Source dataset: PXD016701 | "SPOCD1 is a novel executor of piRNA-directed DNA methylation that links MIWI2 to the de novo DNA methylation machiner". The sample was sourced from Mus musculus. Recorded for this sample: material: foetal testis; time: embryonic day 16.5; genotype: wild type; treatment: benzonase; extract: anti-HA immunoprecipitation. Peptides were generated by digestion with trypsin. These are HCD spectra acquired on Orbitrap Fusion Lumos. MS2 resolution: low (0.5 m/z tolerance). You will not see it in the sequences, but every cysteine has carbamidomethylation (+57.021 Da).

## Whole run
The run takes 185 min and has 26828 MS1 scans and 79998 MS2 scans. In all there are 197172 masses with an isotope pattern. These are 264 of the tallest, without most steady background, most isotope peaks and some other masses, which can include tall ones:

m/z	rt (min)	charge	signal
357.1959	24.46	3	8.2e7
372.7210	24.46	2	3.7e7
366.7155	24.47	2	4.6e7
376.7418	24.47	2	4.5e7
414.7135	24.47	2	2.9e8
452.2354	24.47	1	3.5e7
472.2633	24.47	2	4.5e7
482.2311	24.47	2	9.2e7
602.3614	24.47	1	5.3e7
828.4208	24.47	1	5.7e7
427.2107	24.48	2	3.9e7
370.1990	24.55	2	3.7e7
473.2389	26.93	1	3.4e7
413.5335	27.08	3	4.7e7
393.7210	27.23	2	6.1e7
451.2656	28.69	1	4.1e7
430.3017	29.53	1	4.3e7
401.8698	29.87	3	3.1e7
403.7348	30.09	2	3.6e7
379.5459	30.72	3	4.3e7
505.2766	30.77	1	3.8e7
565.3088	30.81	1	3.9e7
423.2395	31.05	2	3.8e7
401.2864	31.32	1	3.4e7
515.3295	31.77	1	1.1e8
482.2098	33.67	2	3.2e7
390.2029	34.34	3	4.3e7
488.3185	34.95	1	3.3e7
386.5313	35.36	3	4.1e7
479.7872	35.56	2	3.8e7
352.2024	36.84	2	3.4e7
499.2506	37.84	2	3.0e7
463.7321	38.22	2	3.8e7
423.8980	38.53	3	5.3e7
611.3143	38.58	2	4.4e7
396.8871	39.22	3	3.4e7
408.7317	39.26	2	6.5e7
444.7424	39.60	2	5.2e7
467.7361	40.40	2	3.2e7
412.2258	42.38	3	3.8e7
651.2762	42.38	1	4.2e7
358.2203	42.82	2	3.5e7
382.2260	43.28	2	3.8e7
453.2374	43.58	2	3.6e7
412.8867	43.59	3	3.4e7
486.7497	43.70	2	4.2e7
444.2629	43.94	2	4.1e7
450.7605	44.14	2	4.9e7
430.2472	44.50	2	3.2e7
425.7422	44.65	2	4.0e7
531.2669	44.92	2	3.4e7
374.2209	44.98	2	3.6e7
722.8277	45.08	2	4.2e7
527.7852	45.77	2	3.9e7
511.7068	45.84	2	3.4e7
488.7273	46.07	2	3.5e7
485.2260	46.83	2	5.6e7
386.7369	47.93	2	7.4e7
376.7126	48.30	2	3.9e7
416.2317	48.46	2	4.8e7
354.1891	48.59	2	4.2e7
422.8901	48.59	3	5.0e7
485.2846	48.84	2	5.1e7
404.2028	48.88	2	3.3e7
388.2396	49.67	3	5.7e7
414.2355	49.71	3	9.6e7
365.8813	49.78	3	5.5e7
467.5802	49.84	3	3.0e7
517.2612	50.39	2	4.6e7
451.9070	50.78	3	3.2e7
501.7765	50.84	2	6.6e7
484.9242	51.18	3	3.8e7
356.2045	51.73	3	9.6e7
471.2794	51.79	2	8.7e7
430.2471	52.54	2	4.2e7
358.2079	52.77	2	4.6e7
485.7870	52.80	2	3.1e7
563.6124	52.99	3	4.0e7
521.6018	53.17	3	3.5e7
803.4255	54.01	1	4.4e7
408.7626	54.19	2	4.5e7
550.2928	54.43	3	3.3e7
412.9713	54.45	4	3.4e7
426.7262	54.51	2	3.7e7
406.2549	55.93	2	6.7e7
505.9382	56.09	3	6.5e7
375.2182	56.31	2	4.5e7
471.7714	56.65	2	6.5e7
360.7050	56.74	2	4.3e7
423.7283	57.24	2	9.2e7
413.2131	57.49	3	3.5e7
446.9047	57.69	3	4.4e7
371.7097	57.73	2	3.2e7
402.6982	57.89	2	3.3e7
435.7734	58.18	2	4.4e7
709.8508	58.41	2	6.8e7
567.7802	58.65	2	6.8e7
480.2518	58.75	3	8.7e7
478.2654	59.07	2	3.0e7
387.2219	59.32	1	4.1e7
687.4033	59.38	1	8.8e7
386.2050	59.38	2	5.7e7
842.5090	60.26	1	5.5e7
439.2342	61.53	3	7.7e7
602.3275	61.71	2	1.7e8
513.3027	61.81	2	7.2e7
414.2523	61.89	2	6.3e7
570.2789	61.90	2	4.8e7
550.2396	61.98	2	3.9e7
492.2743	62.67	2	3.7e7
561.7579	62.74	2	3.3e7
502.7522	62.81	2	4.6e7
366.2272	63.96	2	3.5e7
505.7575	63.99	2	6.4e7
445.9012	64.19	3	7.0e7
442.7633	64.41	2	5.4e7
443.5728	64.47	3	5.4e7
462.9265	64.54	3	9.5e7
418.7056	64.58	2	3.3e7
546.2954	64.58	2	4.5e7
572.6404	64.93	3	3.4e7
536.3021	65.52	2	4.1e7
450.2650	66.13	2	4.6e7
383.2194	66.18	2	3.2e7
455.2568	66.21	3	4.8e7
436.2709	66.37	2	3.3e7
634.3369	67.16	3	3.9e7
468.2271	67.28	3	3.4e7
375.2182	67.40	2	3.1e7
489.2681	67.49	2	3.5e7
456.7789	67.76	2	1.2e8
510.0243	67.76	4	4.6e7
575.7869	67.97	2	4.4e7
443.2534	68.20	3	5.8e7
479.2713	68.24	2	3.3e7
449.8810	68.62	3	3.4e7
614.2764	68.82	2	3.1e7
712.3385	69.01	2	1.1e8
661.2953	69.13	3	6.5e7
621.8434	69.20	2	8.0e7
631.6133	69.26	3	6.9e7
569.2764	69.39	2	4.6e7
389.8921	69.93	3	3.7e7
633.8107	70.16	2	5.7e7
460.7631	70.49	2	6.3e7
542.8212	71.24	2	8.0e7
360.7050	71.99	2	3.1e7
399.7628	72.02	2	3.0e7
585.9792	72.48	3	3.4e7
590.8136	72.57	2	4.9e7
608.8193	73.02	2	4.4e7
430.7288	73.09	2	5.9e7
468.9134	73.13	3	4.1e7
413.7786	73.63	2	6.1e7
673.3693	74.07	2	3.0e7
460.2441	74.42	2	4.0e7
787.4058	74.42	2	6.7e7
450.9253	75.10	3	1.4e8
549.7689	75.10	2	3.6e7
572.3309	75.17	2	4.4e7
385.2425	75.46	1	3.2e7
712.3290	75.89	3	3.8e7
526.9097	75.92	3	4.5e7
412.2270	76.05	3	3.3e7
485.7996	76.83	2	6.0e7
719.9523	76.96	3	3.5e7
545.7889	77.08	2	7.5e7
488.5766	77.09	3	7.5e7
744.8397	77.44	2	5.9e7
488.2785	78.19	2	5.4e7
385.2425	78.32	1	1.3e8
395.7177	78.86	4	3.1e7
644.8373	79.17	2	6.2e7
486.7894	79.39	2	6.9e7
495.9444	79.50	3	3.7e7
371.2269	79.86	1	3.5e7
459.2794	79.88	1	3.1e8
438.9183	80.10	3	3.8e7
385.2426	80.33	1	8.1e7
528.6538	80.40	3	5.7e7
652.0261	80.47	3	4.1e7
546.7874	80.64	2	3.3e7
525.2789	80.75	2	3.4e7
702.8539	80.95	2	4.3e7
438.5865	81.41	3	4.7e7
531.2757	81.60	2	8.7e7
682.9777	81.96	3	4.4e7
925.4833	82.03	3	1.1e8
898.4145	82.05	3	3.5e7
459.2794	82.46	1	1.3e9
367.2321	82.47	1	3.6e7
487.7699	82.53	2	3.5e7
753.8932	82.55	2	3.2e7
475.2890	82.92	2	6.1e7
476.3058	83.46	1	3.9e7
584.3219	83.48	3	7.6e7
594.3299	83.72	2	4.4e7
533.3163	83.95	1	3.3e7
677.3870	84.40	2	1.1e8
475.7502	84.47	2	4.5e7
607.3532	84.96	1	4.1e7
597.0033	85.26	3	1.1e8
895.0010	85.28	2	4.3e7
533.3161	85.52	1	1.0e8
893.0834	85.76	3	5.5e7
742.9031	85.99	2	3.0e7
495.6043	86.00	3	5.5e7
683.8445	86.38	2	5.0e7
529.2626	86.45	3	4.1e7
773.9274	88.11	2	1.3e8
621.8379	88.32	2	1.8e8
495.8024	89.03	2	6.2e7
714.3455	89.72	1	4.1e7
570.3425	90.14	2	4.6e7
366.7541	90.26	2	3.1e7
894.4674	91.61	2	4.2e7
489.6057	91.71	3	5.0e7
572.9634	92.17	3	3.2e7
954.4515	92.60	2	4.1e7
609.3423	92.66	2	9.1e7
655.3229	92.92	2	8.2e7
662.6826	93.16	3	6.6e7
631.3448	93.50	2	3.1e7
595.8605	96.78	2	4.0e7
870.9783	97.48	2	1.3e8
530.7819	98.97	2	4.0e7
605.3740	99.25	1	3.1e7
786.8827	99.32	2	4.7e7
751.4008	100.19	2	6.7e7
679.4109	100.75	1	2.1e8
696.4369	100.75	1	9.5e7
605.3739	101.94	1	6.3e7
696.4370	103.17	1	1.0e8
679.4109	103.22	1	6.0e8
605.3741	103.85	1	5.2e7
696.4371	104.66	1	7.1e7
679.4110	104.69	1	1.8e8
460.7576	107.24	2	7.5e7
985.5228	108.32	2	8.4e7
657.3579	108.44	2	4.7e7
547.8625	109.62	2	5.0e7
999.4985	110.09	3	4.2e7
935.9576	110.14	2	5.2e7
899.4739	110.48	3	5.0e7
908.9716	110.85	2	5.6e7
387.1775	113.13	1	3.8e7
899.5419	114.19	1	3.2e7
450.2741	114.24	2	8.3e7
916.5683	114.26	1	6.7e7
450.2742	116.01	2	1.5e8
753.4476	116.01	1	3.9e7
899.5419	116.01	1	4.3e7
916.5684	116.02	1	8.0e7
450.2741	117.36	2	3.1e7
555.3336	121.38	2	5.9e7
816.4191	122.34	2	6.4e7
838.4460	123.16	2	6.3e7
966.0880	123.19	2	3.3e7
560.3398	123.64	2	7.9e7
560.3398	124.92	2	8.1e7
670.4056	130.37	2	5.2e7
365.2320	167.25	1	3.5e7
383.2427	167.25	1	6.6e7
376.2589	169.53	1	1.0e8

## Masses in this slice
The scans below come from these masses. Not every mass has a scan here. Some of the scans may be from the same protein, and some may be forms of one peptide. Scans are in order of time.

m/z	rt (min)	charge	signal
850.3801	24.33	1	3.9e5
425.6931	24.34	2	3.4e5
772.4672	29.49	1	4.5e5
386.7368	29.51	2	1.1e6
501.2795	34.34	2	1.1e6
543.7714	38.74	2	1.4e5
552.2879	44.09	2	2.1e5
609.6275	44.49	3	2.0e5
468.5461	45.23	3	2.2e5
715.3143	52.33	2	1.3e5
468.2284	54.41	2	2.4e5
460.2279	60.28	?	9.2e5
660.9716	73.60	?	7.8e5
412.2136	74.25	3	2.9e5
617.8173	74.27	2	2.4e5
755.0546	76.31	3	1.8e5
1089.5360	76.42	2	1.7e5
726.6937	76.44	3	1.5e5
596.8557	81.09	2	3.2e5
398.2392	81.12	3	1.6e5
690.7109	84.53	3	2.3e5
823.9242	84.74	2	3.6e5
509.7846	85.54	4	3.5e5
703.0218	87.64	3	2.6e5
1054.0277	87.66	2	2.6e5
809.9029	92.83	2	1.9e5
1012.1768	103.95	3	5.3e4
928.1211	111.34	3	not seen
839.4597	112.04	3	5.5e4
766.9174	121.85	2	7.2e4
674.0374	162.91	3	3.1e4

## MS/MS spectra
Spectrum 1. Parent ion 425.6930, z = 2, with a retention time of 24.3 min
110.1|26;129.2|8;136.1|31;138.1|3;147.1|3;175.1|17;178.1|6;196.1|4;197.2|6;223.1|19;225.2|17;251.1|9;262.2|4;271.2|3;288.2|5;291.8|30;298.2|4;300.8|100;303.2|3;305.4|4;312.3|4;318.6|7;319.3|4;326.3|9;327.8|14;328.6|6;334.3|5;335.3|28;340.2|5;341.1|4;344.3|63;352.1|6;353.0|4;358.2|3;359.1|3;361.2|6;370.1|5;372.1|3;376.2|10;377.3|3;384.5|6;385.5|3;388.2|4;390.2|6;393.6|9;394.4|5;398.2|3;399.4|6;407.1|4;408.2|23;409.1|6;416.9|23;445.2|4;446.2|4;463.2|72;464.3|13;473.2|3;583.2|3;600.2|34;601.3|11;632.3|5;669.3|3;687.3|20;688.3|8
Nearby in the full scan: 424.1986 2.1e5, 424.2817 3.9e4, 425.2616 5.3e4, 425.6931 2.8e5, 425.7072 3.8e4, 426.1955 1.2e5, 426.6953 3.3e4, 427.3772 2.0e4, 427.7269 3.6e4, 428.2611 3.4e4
Best hit: YSHSNSR
Est. probability: 0.99
Identified fragments: imm. H at 110.1, y1 at 175.1, a2 at 223.1, b2 at 251.1, y2 at 262.2, y5-H2O 2+ at 291.8, y5 2+ at 300.8, y6-H2O 2+ at 335.3, y6 2+ at 344.3, y3-H2O at 358.2, b3-H2O at 370.1, y3 at 376.2, y3 iso1 at 377.3, b3 at 388.2, prec-H2O 2+ at 416.9, y4-H2O at 445.2, y4 at 463.2, y4 iso1 at 464.3, y5 at 600.2, y5 iso1 at 601.3, y6-H2O at 669.3, y6 at 687.3, y6 iso1 at 688.3

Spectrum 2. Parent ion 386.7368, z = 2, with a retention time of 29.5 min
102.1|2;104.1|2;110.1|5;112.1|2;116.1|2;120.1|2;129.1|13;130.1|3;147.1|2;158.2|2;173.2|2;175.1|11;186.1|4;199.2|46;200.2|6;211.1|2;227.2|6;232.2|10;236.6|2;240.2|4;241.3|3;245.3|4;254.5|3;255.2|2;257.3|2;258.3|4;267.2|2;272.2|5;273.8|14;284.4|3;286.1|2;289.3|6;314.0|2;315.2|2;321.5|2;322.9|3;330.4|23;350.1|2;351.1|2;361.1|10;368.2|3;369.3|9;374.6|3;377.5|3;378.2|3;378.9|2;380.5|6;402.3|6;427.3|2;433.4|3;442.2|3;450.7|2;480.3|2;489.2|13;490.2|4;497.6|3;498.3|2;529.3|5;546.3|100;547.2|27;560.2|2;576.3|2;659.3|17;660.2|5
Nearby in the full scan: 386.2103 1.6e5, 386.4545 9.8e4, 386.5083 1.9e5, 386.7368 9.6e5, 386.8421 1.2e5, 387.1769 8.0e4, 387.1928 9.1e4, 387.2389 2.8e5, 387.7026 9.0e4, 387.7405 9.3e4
Best hit: LIGKEGR
Est. probability: 0.95
Identified fragments: y1 at 175.1, a2 at 199.2, b2 at 227.2, y2 at 232.2, y5 2+ at 273.8, y6 2+ at 330.4, y3 at 361.1, y4 at 489.2, y4 iso1 at 490.2, y5-NH3 at 529.3, y5 at 546.3, y5 iso1 at 547.2, y6 at 659.3, y6 iso1 at 660.2

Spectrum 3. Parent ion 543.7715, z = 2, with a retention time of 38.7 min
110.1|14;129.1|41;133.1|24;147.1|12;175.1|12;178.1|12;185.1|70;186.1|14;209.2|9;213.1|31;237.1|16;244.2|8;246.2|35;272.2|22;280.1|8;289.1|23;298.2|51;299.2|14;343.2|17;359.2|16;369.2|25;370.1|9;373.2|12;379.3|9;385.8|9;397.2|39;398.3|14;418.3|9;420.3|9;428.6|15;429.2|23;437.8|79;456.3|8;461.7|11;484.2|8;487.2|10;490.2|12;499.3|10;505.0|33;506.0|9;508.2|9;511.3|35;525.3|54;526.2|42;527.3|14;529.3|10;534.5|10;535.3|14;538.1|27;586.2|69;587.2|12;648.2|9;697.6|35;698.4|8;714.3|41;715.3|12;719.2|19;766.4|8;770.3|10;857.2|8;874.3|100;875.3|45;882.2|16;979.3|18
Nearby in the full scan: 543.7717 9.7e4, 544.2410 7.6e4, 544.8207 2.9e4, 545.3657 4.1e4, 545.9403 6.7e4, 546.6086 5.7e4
Best hit: LVCQGGEAPR
Est. probability: 0.99
Identified fragments: y1 at 175.1, a2 at 185.1, b2 at 213.1, y2 at 272.2, y3 at 343.2, b3 at 373.2, y8 2+ at 437.8, b4-NH3 at 484.2, y9 2+ at 487.2, y5 at 529.3, y6 at 586.2, y6 iso1 at 587.2, y7 at 714.3, y7 iso1 at 715.3, y8 at 874.3, y8 iso1 at 875.3

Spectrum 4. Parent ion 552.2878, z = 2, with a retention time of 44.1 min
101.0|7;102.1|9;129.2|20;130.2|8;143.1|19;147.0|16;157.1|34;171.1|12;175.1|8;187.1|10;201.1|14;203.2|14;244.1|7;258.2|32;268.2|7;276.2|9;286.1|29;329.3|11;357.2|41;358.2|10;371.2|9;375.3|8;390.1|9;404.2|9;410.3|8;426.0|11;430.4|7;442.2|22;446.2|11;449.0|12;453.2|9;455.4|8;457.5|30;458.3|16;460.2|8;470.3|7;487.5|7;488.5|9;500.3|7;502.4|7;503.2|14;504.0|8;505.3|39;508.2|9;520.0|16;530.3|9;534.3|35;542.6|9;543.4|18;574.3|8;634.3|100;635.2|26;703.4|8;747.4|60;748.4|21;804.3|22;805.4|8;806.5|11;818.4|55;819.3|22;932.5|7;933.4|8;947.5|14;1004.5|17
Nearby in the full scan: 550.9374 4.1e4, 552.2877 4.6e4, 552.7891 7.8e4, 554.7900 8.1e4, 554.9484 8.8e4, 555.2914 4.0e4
Best hit: VGEAIETTQR
Est. probability: 0.90
Other possibilities: REAMQNKAR (prob. 0.05)
Identified fragments, assuming the first: a2 at 129.2, b2 at 157.1, y1 at 175.1, a3 at 258.2, b3-H2O at 268.2, b3 at 286.1, a4 at 329.3, b4 at 357.2, b4 iso1 at 358.2, y3 at 404.2, b5 at 470.3, y4 at 505.3, prec-H2O 2+ at 543.4, y5 at 634.3, y5 iso1 at 635.2, y6 at 747.4, y6 iso1 at 748.4, y7 at 818.4, y7 iso1 at 819.3, y8 at 947.5, y9 at 1004.5

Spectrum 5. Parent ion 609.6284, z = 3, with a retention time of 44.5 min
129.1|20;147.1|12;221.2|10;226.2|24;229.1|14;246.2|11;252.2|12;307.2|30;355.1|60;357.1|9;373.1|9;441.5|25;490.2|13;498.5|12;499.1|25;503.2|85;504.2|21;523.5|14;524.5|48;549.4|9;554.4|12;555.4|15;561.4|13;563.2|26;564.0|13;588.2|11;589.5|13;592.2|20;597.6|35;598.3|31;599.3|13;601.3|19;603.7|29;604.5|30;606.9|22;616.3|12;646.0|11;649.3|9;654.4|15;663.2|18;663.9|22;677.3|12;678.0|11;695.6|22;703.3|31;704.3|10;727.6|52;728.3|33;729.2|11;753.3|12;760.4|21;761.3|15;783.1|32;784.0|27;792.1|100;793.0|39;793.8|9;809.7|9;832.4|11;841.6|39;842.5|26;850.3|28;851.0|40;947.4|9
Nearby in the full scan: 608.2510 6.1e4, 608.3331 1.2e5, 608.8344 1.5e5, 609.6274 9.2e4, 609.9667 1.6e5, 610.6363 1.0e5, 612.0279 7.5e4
Best hit: GSVETCAKAEEEIM(ox)KK at M+1
Est. probability: 0.99
Identified fragments: y1 at 147.1, b3-H2O at 226.2, b4-H2O at 355.1, b4 at 373.1, y9 2+ or y14 3+ at 561.4, b6-H2O at 616.3, y11 2+ or a7 at 677.3, y12 2+ at 727.6, y13 2+ at 792.1, y14 2+ at 841.6

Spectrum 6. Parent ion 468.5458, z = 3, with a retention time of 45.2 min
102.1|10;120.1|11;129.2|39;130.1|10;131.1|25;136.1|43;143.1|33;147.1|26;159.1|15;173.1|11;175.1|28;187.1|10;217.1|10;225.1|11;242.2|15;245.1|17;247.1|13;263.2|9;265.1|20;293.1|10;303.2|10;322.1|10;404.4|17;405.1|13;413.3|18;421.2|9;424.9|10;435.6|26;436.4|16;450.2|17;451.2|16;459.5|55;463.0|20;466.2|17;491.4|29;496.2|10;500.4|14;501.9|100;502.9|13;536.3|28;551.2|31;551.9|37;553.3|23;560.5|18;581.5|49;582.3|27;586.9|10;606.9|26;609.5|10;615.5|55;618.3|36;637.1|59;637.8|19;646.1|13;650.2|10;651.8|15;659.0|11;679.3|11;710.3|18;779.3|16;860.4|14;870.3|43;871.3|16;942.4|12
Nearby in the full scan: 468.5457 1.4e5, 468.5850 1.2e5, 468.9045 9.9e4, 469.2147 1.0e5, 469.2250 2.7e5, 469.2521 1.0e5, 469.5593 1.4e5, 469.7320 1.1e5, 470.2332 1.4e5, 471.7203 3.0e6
Best hit: LQYECEDYKR
Est. probability: 0.99
Identified fragments: imm. Y at 136.1, y1 at 175.1, b2-NH3 at 225.1, b2 at 242.2, y2 at 303.2, b3 at 405.1, y6 2+ at 435.6, y3 at 466.2, y7 2+ at 500.4, b8 2+ at 551.2, y4 or y8 2+ at 581.5, b9 2+ at 615.5, y9 2+ at 646.1, y5 at 710.3, y6 at 870.3, y6 iso1 at 871.3

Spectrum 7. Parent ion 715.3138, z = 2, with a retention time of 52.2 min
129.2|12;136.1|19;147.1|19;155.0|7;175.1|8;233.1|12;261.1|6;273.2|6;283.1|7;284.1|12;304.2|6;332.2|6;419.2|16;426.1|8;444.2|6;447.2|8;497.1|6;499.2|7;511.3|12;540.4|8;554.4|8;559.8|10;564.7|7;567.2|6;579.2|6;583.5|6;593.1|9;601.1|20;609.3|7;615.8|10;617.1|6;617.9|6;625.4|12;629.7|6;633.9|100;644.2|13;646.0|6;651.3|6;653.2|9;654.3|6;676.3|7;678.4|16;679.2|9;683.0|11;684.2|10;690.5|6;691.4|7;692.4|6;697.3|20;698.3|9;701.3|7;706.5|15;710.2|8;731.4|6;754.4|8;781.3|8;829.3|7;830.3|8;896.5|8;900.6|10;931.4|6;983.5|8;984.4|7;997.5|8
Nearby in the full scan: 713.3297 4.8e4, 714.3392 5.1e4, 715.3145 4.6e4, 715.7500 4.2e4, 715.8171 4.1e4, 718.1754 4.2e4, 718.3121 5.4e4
Best hit: YPGESDQSFSGQK
Est. probability: 0.99
Identified fragments: y1-H2O at 129.2, y1 at 147.1, a2 at 233.1, b2 at 261.1, y3 at 332.2, y4 at 419.2, b4 at 447.2, y12 2+ at 633.9, y6 at 653.2, prec-H2O 2+ at 706.5, y7 at 781.3, y8 at 896.5

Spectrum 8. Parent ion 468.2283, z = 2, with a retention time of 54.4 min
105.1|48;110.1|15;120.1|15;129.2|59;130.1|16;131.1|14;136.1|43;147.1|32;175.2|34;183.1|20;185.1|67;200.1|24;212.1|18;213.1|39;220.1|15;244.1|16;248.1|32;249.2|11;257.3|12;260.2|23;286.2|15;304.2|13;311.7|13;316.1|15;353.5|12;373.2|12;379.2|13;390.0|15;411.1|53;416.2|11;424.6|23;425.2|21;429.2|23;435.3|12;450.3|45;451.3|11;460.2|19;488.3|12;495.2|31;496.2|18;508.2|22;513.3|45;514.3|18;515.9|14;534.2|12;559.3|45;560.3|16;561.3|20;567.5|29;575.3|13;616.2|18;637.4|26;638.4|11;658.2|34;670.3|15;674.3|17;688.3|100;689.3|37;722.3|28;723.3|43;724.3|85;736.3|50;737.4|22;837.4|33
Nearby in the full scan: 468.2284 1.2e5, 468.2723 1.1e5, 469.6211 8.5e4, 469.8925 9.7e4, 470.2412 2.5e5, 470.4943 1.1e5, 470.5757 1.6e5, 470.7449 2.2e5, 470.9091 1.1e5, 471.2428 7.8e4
Best hit: SCEADILK
Est. probability: 0.99
Identified fragments: y1-H2O at 129.2, y1 at 147.1, a2 at 220.1, b2 at 248.1, y2 at 260.2, y3 at 373.2, y4 at 488.3, y5 at 559.3, y5 iso1 at 560.3, b6-H2O at 658.2, y6 at 688.3, y6 iso1 at 689.3

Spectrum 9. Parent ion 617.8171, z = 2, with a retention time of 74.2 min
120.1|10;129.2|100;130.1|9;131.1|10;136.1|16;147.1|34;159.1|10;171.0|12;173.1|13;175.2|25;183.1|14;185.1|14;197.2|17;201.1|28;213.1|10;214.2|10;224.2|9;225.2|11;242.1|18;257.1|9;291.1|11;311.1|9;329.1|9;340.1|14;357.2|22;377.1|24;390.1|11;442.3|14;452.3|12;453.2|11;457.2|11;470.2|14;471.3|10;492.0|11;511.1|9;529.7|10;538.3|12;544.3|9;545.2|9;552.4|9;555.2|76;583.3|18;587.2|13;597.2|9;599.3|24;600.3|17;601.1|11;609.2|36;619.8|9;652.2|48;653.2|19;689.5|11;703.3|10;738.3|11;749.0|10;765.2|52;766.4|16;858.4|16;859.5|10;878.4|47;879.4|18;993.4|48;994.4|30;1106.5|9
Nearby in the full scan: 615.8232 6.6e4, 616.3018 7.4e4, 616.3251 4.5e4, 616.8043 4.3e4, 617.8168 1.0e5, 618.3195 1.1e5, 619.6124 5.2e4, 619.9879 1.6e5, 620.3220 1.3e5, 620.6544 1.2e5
Best hit: KLDLICDAMR
Est. probability: 0.99
Identified fragments: y1 at 175.2, b2-H2O at 224.2, b2-NH3 at 225.2, b2 at 242.1, a3 at 329.1, b3-NH3 at 340.1, b3 at 357.2, y3 at 377.1, a4 at 442.3, b4-H2O at 452.3, b4 at 470.2, b5 at 583.3, prec-H2O 2+ at 609.2, y5 at 652.2, y5 iso1 at 653.2, y6 at 765.2, y6 iso1 at 766.4, b7 at 858.4, b7 iso1 at 859.5, y7 at 878.4, y7 iso1 at 879.4, y8 at 993.4, y8 iso1 at 994.4, y9 at 1106.5

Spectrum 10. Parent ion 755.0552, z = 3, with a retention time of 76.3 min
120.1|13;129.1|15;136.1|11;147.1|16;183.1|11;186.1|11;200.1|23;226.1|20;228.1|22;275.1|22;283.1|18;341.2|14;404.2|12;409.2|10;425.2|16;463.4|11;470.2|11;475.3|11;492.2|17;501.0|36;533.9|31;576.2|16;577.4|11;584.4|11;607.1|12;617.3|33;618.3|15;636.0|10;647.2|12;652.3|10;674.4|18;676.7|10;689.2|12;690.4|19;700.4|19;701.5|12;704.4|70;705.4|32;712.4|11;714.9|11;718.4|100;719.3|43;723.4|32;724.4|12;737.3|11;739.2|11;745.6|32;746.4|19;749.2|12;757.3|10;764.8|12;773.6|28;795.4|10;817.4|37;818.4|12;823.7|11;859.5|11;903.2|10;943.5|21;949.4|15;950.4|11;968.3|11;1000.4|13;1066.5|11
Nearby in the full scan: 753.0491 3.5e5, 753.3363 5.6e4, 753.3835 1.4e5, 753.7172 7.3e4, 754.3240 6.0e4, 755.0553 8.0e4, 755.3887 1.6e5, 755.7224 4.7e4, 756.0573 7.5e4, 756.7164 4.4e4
Best hit: RVTLFTPQGATGGCIGATAEGAK
Est. probability: 0.99
Identified fragments: imm. F at 120.1, y1 at 147.1, y2-H2O at 200.1, a2 at 228.1, y3 at 275.1, y4 at 404.2, y9 2+ at 409.2, b4 at 470.2, y5 at 475.3, b9 2+ at 501.0, y6 at 576.2, b5 at 617.3, b5 iso1 at 618.3, y7 at 647.2, a6 at 690.4, y8 at 704.4, y8 iso1 at 705.4, b14-H2O 2+ at 714.9, b6 at 718.4, b6 iso1 at 719.3, prec-H2O 3+ at 749.2, y17 2+ at 773.6, y9 at 817.4, y9 iso1 at 818.4, b8 at 943.5

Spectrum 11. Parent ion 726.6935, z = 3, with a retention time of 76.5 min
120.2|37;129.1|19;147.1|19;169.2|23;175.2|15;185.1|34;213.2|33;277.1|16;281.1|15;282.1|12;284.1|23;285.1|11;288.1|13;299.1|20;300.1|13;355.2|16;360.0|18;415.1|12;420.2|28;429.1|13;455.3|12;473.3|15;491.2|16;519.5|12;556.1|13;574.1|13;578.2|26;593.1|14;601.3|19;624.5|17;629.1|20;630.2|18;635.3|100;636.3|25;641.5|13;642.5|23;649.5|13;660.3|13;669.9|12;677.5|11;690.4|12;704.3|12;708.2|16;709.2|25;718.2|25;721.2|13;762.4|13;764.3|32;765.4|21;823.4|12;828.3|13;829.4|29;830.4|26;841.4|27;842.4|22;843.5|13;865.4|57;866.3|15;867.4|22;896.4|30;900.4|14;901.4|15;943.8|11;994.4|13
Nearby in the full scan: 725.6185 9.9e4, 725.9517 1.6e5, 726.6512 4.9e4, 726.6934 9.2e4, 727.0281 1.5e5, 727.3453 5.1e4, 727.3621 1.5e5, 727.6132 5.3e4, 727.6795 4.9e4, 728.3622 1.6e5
Best hit: LVASGPSQTPVFETEGSAGTSR
Est. probability: 0.99
Identified fragments: imm. F at 120.2, y1 at 175.2, a2 at 185.1, b2 at 213.2, b3 at 284.1, y4 at 420.2, y5 at 491.2, b11 2+ at 519.5, y6 at 578.2, b12 2+ at 593.1, y7 at 635.3, y7 iso1 at 636.3, y8 at 764.3, b9-H2O at 823.4, b9 at 841.4, y9 at 865.4, y9 iso1 at 866.3, y10 at 994.4

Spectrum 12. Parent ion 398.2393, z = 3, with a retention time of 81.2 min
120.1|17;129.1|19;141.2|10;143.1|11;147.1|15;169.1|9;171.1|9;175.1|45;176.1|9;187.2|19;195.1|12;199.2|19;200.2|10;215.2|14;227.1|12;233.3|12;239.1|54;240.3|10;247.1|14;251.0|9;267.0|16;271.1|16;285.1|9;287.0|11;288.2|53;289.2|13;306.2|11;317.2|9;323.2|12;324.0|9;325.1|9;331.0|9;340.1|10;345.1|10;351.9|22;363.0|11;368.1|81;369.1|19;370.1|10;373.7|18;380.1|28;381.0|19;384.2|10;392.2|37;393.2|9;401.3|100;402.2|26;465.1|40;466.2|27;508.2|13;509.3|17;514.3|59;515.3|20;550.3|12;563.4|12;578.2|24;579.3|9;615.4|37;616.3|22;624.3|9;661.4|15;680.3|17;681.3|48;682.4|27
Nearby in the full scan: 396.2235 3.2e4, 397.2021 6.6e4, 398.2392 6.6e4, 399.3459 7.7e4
Best hit: THEPLTLLLR
Est. probability: 0.99
Identified fragments: b2 2+ at 120.1, y1 at 175.1, b4 2+ at 233.3, b2 at 239.1, y2 at 288.2, a3 or b6 2+ at 340.1, b3 at 368.1, b3 iso1 at 369.1, prec-H2O 3+ at 392.2, y3 at 401.3, y3 iso1 at 402.2, b4 at 465.1, y4 at 514.3, y4 iso1 at 515.3, b5 at 578.2, b5 iso1 at 579.3, y5 at 615.4

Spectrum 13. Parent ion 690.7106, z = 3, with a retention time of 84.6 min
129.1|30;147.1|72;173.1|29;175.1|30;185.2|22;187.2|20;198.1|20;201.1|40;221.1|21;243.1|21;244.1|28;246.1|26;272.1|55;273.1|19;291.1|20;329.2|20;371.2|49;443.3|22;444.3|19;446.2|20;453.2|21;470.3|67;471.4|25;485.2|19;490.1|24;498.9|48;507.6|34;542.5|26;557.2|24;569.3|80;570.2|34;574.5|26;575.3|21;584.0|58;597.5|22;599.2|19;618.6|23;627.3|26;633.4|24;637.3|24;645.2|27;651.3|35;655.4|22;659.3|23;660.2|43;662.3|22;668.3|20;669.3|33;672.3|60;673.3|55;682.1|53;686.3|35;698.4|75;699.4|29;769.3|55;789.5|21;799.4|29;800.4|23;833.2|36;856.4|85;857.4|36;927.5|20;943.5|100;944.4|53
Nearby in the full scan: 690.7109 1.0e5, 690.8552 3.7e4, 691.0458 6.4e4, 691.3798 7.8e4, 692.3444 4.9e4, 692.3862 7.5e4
Best hit: GGKTVNELQSLSSAEVVVPR
Est. probability: 0.99
Identified fragments: y1 at 175.1, b3 at 243.1, y2 at 272.1, y3 at 371.2, b5 at 443.3, y4-NH3 at 453.2, y4 at 470.3, y4 iso1 at 471.4, b10 2+ at 507.6, b6 at 557.2, y5 at 569.3, y5 iso1 at 570.2, b13 2+ at 651.3, b7-H2O at 668.3, b7 at 686.3, y6 at 698.4, y6 iso1 at 699.4, y7 at 769.3, b8 at 799.4, y8 at 856.4, y8 iso1 at 857.4, b9 at 927.5, y9 at 943.5, y9 iso1 at 944.4

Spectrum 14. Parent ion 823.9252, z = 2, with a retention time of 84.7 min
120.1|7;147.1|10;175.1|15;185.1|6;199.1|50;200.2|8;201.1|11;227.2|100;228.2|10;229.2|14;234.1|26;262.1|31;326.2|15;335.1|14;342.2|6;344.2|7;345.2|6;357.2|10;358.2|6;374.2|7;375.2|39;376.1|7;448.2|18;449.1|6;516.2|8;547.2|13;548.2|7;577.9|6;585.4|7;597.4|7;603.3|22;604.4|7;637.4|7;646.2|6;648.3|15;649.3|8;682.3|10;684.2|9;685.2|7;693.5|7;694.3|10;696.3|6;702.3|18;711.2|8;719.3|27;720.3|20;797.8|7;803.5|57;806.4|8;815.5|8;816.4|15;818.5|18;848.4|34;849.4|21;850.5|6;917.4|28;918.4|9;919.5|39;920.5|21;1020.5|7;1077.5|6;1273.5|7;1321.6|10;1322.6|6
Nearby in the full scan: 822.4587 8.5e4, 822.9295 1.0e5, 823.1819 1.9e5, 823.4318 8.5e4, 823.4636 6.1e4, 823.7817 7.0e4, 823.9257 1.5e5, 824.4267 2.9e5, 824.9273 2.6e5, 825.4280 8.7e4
Best hit: LLVEDGTAEATVICR
Est. probability: 0.99
Identified fragments: y1 at 175.1, a2 at 199.1, b2 at 227.2, b3 at 326.2, y2 at 335.1, y3 at 448.2, y3 iso1 at 449.1, y4 at 547.2, y5 at 648.3, y5 iso1 at 649.3, y6-NH3 at 702.3, y6 at 719.3, y7 at 848.4, y7 iso1 at 849.4, y8 at 919.5, y8 iso1 at 920.5, y9 at 1020.5, y10 at 1077.5, y12 at 1321.6, y12 iso1 at 1322.6

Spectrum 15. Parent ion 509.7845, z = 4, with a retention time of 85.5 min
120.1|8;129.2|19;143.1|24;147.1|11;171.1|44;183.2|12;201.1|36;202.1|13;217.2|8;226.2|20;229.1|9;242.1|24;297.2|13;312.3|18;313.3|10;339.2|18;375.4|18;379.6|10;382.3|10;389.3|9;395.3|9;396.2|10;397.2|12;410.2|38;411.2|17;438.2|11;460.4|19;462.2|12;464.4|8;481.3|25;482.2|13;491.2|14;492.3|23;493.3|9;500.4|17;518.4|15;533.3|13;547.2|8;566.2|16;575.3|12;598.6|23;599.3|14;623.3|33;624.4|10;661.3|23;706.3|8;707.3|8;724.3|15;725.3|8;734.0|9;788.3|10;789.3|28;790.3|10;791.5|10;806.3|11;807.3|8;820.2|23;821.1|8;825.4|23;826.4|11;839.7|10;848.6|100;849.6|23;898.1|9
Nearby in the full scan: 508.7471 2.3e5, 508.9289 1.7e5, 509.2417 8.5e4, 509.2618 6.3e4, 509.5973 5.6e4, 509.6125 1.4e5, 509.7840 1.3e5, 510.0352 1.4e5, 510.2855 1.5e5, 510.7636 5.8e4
Best hit: LGAVGGN(deam)GFKVPLTTPHLEK
Est. probability: 0.95
Identified fragments: imm. F at 120.1, a2 at 143.1, y1 at 147.1, b2 at 171.1, b3 at 242.1, y3 at 389.3, y5 at 623.3, y5 iso1 at 624.4, y6-H2O at 706.3, y6 at 724.3, y6 iso1 at 725.3, y13 2+ at 734.0, y14 2+ at 791.5, y15 2+ at 820.2, y7 at 825.4, y7 iso1 at 826.4, y16 2+ at 848.6, y17 2+ at 898.1

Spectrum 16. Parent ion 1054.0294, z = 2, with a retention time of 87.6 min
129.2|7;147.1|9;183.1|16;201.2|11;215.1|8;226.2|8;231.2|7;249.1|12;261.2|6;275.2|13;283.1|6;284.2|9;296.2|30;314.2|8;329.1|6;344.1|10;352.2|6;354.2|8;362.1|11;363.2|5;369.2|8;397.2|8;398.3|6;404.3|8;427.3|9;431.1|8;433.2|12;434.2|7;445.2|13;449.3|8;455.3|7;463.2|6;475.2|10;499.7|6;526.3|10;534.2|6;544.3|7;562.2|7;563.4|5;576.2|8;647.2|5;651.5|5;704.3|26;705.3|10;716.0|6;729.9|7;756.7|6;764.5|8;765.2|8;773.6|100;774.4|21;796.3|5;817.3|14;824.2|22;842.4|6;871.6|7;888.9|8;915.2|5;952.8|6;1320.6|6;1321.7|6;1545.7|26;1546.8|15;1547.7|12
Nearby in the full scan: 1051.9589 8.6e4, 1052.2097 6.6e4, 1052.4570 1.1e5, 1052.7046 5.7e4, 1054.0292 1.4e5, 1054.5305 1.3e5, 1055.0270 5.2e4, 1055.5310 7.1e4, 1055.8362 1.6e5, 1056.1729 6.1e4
Relative to scan 10, the neutral mass is about 156.10 Da lighter. The peaks in common include scan 10's y3, y4, y5, y6, y7, y8, y9 and y17 2+. Shifted by that mass: that scan's b4 to 314.2 (b3 here), b6 to 562.2 (b5 here).
Best hit: VTLFTPQGATGGCIGATAEGAK
Est. probability: 0.99
Identified fragments: y1 at 147.1, b2-H2O at 183.1, b2 at 201.2, y3 at 275.2, b3-H2O at 296.2, b3 at 314.2, y4 at 404.3, a4 at 433.2, y5 at 475.2, b5-H2O at 544.3, b5 at 562.2, y6 at 576.2, y7 at 647.2, y8 at 704.3, y8 iso1 at 705.3, y17-H2O 2+ at 764.5, y17 2+ at 773.6, y9 at 817.3, y18 2+ at 824.2, y15 at 1320.6, y15 iso1 at 1321.7, y17 at 1545.7, y17 iso1 at 1546.8

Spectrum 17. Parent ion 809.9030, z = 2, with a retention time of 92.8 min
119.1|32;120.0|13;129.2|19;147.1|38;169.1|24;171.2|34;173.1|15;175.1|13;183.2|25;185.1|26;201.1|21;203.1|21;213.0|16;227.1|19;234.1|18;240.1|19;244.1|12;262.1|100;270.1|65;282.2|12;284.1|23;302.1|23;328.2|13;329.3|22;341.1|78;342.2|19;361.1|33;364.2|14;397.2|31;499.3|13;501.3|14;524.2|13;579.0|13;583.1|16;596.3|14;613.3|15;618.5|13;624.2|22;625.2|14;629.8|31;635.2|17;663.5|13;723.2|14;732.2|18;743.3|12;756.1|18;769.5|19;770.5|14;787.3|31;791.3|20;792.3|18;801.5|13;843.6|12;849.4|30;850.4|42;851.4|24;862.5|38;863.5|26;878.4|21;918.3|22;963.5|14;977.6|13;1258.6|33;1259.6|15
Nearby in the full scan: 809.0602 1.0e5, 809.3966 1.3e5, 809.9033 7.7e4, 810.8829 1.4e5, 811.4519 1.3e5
Best hit: TCVPALDAGVYMPPK
Est. probability: 0.99
Identified fragments: y1 at 147.1, y2-NH3 at 227.1, a2 at 234.1, y2 at 244.1, b2 at 262.1, y3 at 341.1, b3 at 361.1, b6-H2O at 624.2, y12 2+ at 629.8, y5 at 635.2, y7 at 791.3, y8 at 862.5, y8 iso1 at 863.5, y9 at 977.6, y12 at 1258.6, y12 iso1 at 1259.6

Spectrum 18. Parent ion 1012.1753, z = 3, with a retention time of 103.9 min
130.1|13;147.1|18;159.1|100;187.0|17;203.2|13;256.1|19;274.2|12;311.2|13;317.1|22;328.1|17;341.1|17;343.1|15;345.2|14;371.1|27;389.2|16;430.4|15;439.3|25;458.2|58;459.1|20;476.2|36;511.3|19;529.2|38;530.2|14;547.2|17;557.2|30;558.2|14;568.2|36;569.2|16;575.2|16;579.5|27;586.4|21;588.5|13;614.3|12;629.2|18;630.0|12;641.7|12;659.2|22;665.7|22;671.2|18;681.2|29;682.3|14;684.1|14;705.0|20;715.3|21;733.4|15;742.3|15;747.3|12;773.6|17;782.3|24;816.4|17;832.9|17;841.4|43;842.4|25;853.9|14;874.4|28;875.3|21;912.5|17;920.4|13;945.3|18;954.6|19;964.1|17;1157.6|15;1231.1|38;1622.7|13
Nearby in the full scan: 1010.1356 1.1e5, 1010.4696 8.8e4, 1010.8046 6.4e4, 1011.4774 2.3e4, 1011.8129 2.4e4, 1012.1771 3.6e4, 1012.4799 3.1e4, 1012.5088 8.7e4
Best hit: SDWSVGTPGGVQEITYTVPADKCGLVIGK
Est. probability: 0.90
Identified fragments: y1-NH3 at 130.1, y1 at 147.1, imm. W at 159.1, y2-NH3 at 187.0, b2 at 203.2, y3 at 317.1, b3-H2O at 371.1, b3 at 389.2, b4-H2O at 458.2, b4-H2O iso1 at 459.1, b4 at 476.2, y5-H2O at 511.3, y5 at 529.2, y5 iso1 at 530.2, b5-H2O at 557.2, b5-H2O iso1 at 558.2, y6-H2O at 568.2, y6-H2O iso1 at 569.2, b5 at 575.2, y6 at 586.4, b6-H2O at 614.3, b7-H2O at 715.3, b7 at 733.4, y25 3+ at 853.9, y8 at 874.4, y11 at 1157.6, y24 2+ at 1231.1

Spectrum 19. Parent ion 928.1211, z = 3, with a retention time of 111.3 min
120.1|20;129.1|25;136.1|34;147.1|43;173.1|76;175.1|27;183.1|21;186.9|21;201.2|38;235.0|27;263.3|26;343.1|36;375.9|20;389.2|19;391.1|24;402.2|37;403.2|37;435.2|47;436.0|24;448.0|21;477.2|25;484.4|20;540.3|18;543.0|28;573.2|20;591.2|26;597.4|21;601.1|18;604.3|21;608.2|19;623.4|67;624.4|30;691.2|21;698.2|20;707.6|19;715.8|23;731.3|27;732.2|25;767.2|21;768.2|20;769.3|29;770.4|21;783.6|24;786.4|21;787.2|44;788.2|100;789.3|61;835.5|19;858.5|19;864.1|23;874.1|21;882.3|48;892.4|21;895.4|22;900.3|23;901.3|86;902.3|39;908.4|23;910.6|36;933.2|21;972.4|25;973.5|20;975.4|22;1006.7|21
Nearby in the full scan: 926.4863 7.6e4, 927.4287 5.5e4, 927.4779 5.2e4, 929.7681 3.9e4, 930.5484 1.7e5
Best hit: not identified

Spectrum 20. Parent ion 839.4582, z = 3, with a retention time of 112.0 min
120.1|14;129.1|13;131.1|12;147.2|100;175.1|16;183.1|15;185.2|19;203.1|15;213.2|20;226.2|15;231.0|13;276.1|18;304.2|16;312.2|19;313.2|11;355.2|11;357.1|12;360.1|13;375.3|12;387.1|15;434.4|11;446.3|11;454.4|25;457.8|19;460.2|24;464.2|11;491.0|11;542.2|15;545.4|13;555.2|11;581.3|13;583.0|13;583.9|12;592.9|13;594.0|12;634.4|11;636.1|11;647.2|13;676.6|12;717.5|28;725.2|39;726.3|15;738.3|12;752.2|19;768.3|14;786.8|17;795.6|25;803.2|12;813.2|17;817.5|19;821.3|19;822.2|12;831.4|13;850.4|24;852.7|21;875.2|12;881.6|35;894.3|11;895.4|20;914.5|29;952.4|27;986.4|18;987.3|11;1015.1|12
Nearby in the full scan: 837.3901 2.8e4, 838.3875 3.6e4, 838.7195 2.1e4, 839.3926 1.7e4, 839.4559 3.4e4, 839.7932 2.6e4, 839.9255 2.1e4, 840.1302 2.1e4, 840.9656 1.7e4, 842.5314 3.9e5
Best hit: VFGALGPIGPSSPGLTLGGLAVNEHR
Est. probability: 0.99
Identified fragments: imm. F at 120.1, y1 at 175.1, a3 at 276.1, b3 at 304.2, y2 at 312.2, b4-H2O at 357.1, b4 at 375.3, b6 at 545.4, y4 at 555.2, y14 2+ or b16-H2O 2+ at 717.5, y6 at 725.2, y6 iso1 at 726.3, y18 2+ at 881.6, y8 at 895.4, y9 at 952.4, y20 2+ at 986.4, y21 2+ at 1015.1

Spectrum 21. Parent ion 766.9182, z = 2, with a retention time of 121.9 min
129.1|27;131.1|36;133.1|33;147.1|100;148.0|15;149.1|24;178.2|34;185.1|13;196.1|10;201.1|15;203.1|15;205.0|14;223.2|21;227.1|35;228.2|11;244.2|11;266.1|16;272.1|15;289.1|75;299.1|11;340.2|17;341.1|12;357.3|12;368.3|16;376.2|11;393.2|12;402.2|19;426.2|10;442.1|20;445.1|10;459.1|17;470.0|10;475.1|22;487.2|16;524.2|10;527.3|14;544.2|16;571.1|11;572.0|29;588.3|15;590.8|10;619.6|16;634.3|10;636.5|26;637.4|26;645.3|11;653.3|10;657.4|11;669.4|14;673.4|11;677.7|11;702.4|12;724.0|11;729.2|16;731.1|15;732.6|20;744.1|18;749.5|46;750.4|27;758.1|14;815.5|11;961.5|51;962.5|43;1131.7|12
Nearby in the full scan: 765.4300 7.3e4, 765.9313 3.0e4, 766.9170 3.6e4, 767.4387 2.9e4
Best hit: CQLGLPLYLWAAK
Est. probability: 0.98
Identified fragments: y1-H2O at 129.1, a1 at 133.1, y1 at 147.1, b2-NH3 or y3-NH3 at 272.1, y3 at 289.1, y6 2+ at 376.2, b3 at 402.2, b4-NH3 at 442.1, b4 at 459.1, a5 at 544.2, y5 at 588.3, b6 at 669.4, prec-H2O 2+ at 758.1, y8 at 961.5, y10 at 1131.7

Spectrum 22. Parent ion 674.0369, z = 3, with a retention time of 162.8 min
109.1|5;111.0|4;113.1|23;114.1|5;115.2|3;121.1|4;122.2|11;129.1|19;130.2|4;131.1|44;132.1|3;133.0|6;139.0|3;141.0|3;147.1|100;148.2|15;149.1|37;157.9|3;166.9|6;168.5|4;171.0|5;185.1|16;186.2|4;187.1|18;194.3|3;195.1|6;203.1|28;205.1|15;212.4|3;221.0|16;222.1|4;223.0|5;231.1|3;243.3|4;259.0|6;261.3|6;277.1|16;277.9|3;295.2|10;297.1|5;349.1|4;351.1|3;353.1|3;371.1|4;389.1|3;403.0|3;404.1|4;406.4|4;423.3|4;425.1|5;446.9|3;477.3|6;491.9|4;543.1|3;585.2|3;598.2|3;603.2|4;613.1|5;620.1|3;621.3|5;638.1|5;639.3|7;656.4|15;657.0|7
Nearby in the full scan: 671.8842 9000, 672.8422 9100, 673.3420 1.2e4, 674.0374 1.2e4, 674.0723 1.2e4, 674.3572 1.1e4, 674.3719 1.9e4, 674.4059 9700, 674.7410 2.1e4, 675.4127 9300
Best hit: FIAAIILSEKQCQEQLK at M+1
Est. probability: 0.30
Other possibilities: another sequence or form (prob. 0.70)
Identified fragments: y1-H2O at 129.1, b2 2+ or y2 2+ at 131.1, y1 at 147.1, b2 at 261.3

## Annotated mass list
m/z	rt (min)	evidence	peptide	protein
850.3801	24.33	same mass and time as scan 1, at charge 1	YSHSNSR	Elp1
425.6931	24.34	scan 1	YSHSNSR	Elp1
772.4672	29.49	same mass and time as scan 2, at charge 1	LIGKEGR	Igf2bp3 (or a close relative)
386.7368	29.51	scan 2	LIGKEGR	Igf2bp3 (or a close relative)
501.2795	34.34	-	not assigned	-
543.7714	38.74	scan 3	LVCQGGEAPR	Egln1
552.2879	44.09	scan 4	VGEAIETTQR	-
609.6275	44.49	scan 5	GSVETCAKAEEEIM(ox)KK at M+1	Igf2bp3
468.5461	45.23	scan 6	LQYECEDYKR	Dzip3
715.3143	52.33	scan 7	YPGESDQSFSGQK	Dzip3
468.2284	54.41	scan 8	SCEADILK	Dzip3
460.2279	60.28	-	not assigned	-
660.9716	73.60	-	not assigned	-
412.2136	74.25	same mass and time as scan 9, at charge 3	KLDLICDAMR	Elp1
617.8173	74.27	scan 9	KLDLICDAMR	Elp1
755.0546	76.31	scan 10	RVTLFTPQGATGGCIGATAEGAK	Upf3b
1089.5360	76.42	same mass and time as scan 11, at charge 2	LVASGPSQTPVFETEGSAGTSR	Ctc1
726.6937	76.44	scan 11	LVASGPSQTPVFETEGSAGTSR	Ctc1
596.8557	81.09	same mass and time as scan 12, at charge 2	THEPLTLLLR	Ctc1
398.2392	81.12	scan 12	THEPLTLLLR	Ctc1
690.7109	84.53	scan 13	GGKTVNELQSLSSAEVVVPR	Igf2bp3
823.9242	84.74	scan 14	LLVEDGTAEATVICR	Ctc1
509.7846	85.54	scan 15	LGAVGGN(deam)GFKVPLTTPHLEK	Elp1
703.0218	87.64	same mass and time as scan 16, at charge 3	VTLFTPQGATGGCIGATAEGAK	Upf3b
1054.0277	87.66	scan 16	VTLFTPQGATGGCIGATAEGAK	Upf3b
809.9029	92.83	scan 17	TCVPALDAGVYMPPK	Elp1
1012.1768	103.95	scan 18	SDWSVGTPGGVQEITYTVPADKCGLVIGK	Fubp3
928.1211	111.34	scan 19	not assigned	-
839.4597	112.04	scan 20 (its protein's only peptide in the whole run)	VFGALGPIGPSSPGLTLGGLAVNEHR	Ptov1 (rests on one peptide)
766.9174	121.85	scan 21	CQLGLPLYLWAAK	Ctc1
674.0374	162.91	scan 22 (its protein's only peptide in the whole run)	FIAAIILSEKQCQEQLK at M+1 (only a guess)	Plvap, if the peptide is right (rests on one peptide)

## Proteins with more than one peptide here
- Scans 1, 9, 15 and 17: 4 peptides of Elongator complex protein 1 (Elp1, Q7TT37). These scans cover residues 463-482, 816-825, 1183-1189 and 1306-1320 of its 1333 residues.
- Scans 2, 5 and 13: 3 peptides of Insulin-like growth factor 2 mRNA-binding protein 3 (Igf2bp3, Q9CPN8). These scans cover residues 291-297, 331-346 and 506-525 of its 579 residues. 1 of the peptides could also come from a close relative.
- Scans 6, 7 and 8: 3 peptides of E3 ubiquitin-protein ligase DZIP3 (Dzip3, Q7TPV2). These scans cover residues 261-268, 301-313 and 762-771 of its 1204 residues.
- Scans 10 and 16: 2 peptides of UPF3 regulator of nonsense transcripts homolog B (yeast) (Upf3b, Q3ULL6). These scans cover residues 13-35 of its 472 residues.
- Scans 11, 12, 14 and 21: 4 peptides of CST complex subunit CTC1 (Ctc1, Q5SUQ9). These scans cover residues 458-470, 814-835, 1070-1084 and 1129-1138 of its 1212 residues.